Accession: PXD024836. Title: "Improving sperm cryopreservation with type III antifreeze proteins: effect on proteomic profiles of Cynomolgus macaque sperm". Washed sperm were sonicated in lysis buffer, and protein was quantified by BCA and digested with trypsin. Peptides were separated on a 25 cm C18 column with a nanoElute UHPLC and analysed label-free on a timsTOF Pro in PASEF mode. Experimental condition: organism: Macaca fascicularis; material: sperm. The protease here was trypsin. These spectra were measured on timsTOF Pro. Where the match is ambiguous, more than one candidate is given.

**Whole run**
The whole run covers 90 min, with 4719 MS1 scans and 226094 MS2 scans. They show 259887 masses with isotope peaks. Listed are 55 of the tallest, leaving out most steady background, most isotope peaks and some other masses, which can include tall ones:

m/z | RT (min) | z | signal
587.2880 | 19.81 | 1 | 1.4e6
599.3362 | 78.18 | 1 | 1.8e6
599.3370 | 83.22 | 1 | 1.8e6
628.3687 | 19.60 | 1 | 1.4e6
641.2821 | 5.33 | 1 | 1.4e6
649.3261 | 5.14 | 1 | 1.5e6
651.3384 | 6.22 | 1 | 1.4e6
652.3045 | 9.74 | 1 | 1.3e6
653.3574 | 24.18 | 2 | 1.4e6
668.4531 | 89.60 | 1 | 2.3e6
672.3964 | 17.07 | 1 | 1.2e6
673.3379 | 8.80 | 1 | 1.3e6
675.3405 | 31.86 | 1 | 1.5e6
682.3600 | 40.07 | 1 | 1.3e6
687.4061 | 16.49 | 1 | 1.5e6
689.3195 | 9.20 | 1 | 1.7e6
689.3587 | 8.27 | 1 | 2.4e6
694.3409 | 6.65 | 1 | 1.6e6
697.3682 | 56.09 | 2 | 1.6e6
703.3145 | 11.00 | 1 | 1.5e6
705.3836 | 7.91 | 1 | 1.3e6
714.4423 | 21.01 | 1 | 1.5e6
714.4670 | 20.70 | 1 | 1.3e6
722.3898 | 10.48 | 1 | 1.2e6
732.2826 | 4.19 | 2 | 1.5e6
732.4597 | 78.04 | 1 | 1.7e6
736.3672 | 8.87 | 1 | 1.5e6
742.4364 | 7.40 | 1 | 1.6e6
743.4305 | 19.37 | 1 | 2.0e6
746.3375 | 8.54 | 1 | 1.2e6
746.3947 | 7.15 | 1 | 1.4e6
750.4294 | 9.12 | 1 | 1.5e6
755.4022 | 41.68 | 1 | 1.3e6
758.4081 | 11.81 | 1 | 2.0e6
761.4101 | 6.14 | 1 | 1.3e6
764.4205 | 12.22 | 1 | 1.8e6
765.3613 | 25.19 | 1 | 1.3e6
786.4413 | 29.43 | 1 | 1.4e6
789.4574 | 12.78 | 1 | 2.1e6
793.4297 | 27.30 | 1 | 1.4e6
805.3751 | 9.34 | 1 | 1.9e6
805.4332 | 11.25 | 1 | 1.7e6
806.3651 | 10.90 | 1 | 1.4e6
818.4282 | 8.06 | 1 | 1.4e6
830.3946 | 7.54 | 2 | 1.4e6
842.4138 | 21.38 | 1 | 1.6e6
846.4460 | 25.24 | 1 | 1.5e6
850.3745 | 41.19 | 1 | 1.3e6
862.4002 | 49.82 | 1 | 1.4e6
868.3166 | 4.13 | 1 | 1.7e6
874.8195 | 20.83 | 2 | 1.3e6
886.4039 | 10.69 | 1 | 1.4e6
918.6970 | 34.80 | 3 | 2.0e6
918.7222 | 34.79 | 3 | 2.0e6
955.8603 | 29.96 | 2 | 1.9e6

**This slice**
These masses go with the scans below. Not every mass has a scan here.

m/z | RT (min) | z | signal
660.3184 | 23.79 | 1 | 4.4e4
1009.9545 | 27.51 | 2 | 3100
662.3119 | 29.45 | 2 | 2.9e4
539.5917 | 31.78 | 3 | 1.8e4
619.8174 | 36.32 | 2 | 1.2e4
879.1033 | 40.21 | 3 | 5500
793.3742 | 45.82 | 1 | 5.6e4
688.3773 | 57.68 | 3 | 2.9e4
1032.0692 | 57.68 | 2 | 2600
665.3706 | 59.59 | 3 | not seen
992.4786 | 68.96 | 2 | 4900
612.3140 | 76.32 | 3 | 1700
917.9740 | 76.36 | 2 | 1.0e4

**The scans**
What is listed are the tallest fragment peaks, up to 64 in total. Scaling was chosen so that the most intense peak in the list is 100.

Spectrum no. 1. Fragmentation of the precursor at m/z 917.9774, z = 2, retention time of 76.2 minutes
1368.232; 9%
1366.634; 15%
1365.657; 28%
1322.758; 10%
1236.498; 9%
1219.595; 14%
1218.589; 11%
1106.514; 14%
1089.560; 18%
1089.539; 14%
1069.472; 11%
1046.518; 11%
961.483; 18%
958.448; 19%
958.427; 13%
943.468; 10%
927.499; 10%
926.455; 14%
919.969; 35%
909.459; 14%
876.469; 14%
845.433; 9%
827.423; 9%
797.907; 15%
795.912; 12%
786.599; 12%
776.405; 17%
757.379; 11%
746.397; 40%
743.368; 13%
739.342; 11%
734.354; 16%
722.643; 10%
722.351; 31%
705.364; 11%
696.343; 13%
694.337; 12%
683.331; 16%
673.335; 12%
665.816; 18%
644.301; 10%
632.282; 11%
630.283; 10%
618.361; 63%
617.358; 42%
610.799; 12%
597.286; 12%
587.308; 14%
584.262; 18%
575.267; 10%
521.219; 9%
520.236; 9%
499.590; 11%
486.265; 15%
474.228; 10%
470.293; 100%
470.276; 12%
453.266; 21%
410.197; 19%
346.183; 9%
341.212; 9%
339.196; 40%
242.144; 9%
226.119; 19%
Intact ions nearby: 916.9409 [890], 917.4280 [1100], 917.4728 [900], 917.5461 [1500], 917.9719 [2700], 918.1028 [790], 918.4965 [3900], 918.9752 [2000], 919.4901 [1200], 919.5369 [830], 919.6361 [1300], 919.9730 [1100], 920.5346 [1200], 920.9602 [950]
Explained peaks: 453.266 is y4-NH3 | 470.293 is y4 | 474.228 is int FPTQ | 486.265 is int FPQL | 587.308 is b5 | 617.358 is y5 | 746.397 is y6 | 757.379 is b7-H2O | 909.459 is prec-NH3²⁺ | 943.468 is b9-H2O | 961.483 is b9 | 1089.560 is b10 | 1218.589 is b11 | 1219.595 is b11+i | 1365.657 is b12
Leading candidate: IFPTQTSSVQEFPQLI [0.90]

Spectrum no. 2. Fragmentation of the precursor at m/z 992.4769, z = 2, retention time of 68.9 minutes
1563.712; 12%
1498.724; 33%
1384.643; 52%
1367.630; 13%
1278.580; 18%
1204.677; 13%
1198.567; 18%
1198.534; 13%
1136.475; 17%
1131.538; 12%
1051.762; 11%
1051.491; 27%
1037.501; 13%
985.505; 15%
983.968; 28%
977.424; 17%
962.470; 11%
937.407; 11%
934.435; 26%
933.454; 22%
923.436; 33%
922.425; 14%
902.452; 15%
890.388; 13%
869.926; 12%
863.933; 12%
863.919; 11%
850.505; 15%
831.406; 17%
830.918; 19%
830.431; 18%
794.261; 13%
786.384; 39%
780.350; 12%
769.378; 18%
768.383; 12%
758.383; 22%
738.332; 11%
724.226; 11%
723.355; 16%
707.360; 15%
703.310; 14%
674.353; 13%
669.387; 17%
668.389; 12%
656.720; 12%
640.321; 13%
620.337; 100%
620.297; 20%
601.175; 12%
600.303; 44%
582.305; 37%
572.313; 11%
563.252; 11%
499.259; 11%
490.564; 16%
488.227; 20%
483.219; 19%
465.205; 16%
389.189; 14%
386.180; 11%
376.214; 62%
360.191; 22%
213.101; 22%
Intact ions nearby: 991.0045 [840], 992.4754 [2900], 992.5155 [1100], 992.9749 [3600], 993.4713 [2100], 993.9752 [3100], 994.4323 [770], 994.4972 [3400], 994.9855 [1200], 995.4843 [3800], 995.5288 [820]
Explained peaks: 376.214 is y3 | 386.180 is b3 | 572.313 is a5 | 582.305 is b5-H2O | 600.303 is b5 | 620.337 is y5 | 707.360 is y6 | 768.383 is b6-H2O | 786.384 is b6 | 863.919 is y14²⁺ | 923.436 is y8 | 933.454 is b7 | 983.968 is prec-NH3²⁺ | 1051.491 is y9 | 1198.567 is y10 | 1367.630 is y11-NH3 | 1384.643 is y11
Leading candidate: AWQTLWFQSESPFTQK [0.99]

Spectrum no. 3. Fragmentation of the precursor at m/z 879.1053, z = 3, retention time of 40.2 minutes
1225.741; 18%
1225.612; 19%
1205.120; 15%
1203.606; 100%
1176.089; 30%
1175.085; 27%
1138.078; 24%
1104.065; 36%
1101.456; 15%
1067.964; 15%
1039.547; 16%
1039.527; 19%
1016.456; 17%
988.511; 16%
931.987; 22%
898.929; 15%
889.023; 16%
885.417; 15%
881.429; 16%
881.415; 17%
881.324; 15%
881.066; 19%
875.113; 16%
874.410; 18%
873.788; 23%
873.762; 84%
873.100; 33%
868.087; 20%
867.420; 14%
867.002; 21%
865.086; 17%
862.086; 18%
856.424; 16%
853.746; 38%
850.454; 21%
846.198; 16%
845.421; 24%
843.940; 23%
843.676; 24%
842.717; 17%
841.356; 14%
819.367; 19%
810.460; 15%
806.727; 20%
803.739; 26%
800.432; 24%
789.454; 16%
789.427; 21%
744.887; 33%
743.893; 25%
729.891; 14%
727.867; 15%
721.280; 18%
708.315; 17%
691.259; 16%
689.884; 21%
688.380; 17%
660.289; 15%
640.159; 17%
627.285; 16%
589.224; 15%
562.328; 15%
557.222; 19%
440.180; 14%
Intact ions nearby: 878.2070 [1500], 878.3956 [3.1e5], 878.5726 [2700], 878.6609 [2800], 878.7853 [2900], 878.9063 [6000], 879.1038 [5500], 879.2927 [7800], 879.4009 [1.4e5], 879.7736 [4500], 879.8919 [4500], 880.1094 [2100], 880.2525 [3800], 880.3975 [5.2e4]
Explained peaks: nothing assigned
Leading candidate: no confident match

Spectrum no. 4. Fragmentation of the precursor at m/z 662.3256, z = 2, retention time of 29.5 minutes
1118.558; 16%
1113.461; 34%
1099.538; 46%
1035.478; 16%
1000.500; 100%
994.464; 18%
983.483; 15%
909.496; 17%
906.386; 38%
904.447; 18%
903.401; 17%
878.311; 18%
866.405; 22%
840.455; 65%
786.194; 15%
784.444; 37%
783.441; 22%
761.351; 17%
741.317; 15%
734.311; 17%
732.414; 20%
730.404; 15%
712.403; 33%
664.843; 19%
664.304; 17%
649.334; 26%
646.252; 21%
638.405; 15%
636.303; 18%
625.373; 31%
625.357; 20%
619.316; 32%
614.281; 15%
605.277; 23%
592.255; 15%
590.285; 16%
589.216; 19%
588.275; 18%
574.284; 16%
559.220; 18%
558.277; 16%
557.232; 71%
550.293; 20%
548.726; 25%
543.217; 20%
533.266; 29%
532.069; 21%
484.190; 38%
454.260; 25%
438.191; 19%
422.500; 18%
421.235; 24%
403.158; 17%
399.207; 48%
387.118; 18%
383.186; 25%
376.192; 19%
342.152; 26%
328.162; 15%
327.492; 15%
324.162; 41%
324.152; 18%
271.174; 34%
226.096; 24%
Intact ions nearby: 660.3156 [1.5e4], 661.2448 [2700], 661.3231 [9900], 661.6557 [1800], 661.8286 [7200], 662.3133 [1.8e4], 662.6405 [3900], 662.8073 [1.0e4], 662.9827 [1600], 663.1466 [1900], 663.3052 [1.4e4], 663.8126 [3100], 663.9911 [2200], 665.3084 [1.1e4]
Explained peaks: 324.162 is b3 | 399.207 is y3 | 484.190 is b4 | 550.293 is y10²⁺ | 625.373 is y5 | 712.403 is y6 | 783.441 is y7 | 840.455 is y8 | 983.483 is y9-NH3 | 994.464 is b10-H2O | 1000.500 is y9 | 1099.538 is y10
Leading candidate: SHVC[Carbamidomethyl]GASLLSHR [0.99]

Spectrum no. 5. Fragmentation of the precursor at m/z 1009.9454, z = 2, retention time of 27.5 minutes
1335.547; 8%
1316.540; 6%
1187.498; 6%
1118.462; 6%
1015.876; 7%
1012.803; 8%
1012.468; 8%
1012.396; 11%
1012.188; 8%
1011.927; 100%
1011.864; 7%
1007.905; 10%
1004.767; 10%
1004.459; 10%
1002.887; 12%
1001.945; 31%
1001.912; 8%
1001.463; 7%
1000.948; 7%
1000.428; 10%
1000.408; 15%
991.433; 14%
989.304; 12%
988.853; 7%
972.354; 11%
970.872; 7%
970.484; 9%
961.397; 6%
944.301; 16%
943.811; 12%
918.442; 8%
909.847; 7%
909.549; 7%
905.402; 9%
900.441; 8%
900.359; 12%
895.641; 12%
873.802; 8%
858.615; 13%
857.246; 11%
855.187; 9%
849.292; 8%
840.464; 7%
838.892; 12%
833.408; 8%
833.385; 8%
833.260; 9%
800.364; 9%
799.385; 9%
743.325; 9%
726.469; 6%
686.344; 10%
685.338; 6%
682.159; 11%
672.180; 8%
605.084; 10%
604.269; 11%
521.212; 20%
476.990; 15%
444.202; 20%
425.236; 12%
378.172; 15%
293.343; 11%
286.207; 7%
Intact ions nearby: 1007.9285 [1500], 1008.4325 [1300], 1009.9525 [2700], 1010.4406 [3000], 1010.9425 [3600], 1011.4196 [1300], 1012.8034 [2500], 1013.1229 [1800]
Explained peaks: nothing assigned
Leading candidate: unknown

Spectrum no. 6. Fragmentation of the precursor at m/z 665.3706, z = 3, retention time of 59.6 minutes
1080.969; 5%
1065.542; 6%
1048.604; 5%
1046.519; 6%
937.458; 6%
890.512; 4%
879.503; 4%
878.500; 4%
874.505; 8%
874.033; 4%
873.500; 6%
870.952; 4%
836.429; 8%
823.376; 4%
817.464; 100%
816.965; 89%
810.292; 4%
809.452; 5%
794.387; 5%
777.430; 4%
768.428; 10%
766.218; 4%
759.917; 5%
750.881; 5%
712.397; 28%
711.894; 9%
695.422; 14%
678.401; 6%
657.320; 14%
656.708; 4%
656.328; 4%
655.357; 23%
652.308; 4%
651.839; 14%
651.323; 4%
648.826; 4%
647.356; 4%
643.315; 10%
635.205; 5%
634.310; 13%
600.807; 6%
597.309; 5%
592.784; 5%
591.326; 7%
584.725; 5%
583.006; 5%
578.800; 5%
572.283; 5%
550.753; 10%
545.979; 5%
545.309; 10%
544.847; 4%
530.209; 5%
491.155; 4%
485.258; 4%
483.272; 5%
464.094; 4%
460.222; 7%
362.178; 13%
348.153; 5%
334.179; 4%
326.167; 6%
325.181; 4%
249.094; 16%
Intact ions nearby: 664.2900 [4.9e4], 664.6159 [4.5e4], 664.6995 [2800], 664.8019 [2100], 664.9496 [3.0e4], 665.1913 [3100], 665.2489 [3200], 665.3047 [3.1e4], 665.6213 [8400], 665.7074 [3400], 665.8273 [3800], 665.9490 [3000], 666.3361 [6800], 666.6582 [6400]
Explained peaks: 249.094 is b2 | 334.179 is a3 | 362.178 is b3 | 485.258 is y8²⁺ | 591.326 is y10²⁺ | 655.357 is y11²⁺ | 678.401 is y6-NH3 | 695.422 is y6 | 711.894 is y12²⁺ | 759.917 is y13-NH3²⁺ | 768.428 is y13²⁺ | 809.452 is y7 | 816.965 is y14²⁺ | 817.464 is y14²⁺+i | 873.500 is y15²⁺ | 1065.542 is y9-NH3
Leading candidate: [Gln->pyro-Glu]-QHIPLIQVIC[Carbamidomethyl]NPGLRPR [0.90]

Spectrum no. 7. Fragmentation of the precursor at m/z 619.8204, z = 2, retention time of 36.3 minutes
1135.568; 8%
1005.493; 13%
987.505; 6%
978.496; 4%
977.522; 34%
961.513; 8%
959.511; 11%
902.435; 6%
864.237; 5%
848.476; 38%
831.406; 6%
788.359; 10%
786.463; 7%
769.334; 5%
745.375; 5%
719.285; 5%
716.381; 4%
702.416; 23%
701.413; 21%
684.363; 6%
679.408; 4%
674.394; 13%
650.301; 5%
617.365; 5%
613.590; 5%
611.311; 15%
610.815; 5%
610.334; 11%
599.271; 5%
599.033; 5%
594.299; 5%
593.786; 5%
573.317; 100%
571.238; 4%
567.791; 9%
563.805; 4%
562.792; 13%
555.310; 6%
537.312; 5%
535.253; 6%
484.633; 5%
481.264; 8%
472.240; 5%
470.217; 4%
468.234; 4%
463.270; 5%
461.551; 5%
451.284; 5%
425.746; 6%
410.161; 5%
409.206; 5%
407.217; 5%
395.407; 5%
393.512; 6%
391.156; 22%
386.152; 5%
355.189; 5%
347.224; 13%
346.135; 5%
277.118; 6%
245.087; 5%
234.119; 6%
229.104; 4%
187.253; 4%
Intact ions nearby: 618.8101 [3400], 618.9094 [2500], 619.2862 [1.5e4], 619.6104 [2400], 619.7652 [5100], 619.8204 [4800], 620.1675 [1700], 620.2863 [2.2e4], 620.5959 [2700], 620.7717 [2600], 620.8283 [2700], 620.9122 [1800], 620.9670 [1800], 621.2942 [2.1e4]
Explained peaks: 234.119 is a2 | 245.087 is b2-NH3 | 347.224 is y3 | 391.156 is b3 | 555.310 is y5-H2O | 562.792 is y9²⁺ | 573.317 is y5 | 610.815 is prec-H2O²⁺ | 611.311 is prec-NH3²⁺ | 701.413 is y6 | 848.476 is y7 | 959.511 is y8-H2O | 977.522 is y8 | 1005.493 is b8
Leading candidate: NFEFKPELSK [0.99]

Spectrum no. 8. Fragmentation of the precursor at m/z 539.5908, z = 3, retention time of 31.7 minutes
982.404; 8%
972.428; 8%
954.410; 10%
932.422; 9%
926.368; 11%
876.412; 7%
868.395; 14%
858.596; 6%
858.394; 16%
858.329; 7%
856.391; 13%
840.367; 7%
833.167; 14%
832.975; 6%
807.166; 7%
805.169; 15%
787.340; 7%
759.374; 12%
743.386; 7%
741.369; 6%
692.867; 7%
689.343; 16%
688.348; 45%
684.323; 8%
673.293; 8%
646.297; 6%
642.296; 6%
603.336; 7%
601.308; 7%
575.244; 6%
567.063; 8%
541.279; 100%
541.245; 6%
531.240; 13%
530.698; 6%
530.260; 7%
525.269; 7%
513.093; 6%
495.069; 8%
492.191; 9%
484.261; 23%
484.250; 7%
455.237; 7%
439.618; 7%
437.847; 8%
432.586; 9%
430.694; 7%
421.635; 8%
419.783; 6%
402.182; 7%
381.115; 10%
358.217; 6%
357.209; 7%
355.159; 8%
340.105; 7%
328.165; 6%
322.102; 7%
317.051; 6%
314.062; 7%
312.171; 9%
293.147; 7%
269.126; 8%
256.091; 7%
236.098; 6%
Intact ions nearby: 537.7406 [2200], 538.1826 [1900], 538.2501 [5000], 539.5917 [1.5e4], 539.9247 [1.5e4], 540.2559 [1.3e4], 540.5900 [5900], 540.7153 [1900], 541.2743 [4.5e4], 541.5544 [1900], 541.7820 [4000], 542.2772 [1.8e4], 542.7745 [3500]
Explained peaks: 312.171 is y2 | 484.261 is y4 | 530.260 is b5-H2O | 541.279 is y5 | 688.348 is y6 | 741.369 is y7-H2O | 759.374 is y7 | 856.391 is y8 | 858.394 is b8
Leading candidate: LGDVYVND[Dehydrated]AFGTAHR [0.35] / none of these [0.65]

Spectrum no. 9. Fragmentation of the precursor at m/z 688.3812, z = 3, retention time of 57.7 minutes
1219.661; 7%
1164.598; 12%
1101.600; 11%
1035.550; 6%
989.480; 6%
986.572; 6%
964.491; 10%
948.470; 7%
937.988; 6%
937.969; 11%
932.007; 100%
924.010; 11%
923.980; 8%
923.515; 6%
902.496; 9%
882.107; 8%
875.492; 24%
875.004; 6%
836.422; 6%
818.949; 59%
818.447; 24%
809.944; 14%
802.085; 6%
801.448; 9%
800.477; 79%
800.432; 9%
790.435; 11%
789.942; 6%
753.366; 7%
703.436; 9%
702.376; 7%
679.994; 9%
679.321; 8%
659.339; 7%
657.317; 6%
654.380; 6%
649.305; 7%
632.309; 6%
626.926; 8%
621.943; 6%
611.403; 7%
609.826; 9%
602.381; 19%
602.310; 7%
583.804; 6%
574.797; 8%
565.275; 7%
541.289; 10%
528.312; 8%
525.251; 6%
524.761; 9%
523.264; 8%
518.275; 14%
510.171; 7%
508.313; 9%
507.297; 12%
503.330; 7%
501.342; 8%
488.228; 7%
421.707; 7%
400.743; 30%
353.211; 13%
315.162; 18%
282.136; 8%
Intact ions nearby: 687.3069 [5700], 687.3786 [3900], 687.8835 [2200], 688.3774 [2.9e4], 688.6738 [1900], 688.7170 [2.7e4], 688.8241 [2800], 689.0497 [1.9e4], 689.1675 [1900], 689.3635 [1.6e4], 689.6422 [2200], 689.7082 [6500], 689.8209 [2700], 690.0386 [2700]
Explained peaks: 315.162 is b3 | 400.743 is y8²⁺ | 501.342 is y5 | 541.289 is int PTTLGA | 602.381 is y6 | 703.436 is y7 | 789.942 is y15²⁺ | 800.477 is y8 | 809.944 is y16-NH3²⁺ | 818.447 is y16²⁺ | 875.004 is y17²⁺ | 902.496 is b18²⁺ | 923.515 is y18-NH3²⁺ | 924.010 is y18-NH3²⁺+i | 932.007 is y18²⁺ | 986.572 is y10 | 1101.600 is y11 | 1164.598 is b11
Leading candidate: TVNLGLNHLDSVPTTLGALK [0.99]

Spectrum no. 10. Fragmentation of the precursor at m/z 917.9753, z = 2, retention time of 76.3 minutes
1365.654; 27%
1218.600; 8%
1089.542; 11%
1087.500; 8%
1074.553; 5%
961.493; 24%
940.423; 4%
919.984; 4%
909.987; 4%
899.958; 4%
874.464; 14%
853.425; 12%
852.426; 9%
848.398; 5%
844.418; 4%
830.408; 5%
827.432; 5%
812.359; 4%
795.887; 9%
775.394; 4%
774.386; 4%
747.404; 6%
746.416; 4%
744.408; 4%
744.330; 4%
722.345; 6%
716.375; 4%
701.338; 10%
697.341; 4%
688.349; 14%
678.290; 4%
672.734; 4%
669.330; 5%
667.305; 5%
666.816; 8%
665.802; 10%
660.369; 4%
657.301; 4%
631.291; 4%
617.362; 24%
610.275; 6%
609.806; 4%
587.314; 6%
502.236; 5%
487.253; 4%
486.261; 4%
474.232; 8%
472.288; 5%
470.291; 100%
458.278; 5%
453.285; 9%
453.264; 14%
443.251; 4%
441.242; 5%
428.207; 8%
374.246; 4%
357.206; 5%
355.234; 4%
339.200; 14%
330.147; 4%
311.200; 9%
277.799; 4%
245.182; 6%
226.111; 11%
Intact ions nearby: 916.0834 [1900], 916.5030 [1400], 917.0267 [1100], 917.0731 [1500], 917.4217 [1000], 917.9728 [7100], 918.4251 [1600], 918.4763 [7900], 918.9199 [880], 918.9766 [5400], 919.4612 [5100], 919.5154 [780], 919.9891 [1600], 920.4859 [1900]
Same precursor as scan 1 and at about the same time. The peaks in common include that scan's b5, b9, b10, b11, b12, y4 and y5.
Explained peaks: 245.182 is y2 | 339.200 is int PQL | 355.234 is y3-H2O | 441.242 is b4-H2O | 453.264 is y4-NH3 | 470.291 is y4 | 474.232 is int FPTQ | 587.314 is b5 | 617.362 is y5 | 660.369 is a6 | 688.349 is b6 | 746.416 is y6 | 775.394 is b7 | 844.418 is b8-H2O | 874.464 is y7 | 961.493 is b9 | 1089.542 is b10 | 1218.600 is b11 | 1365.654 is b12
Leading candidate: IFPTQTSSVQEFPQLI [0.90]

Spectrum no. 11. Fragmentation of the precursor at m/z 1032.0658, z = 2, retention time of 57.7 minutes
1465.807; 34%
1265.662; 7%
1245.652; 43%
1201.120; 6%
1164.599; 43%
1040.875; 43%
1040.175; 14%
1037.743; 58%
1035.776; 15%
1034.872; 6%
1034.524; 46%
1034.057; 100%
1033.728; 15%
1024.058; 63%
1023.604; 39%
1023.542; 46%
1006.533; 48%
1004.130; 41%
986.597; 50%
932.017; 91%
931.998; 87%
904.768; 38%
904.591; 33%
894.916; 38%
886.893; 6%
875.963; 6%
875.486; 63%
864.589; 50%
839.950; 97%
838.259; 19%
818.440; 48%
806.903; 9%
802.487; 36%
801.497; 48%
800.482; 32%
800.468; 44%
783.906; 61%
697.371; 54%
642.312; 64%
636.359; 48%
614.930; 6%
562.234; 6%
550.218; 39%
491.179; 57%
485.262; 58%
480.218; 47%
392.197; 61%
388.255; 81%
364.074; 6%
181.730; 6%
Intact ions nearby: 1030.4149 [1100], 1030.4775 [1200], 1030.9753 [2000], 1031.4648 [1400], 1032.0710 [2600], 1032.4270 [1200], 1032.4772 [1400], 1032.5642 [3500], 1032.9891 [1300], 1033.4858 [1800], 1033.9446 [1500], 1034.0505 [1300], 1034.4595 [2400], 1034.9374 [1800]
The same neutral mass as scan 9, in a different charge state and at about the same time. Recurring here: scan 9's b11, y8 and y18²⁺.
Explained peaks: 388.255 is y4 | 800.482 is y8 | 932.017 is y18²⁺ | 986.597 is y10 | 1164.599 is b11 | 1245.652 is b12-H2O | 1465.807 is y14
Leading candidate: TVNLGLNHLDSVPTTLGALK [0.90]

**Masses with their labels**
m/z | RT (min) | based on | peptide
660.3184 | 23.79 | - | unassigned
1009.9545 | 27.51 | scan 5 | unassigned
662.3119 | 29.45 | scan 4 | SHVC[Carbamidomethyl]GASLLSHR
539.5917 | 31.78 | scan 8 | LGDVYVND[Dehydrated]AFGTAHR (only a guess)
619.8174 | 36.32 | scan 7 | NFEFKPELSK
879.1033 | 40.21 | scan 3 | unassigned
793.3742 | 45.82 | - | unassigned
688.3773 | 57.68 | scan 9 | TVNLGLNHLDSVPTTLGALK
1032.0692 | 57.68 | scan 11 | TVNLGLNHLDSVPTTLGALK
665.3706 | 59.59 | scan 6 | [Gln->pyro-Glu]-QHIPLIQVIC[Carbamidomethyl]NPGLRPR
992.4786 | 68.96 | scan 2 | AWQTLWFQSESPFTQK
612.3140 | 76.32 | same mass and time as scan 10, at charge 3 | IFPTQTSSVQEFPQLI
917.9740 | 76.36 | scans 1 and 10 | IFPTQTSSVQEFPQLI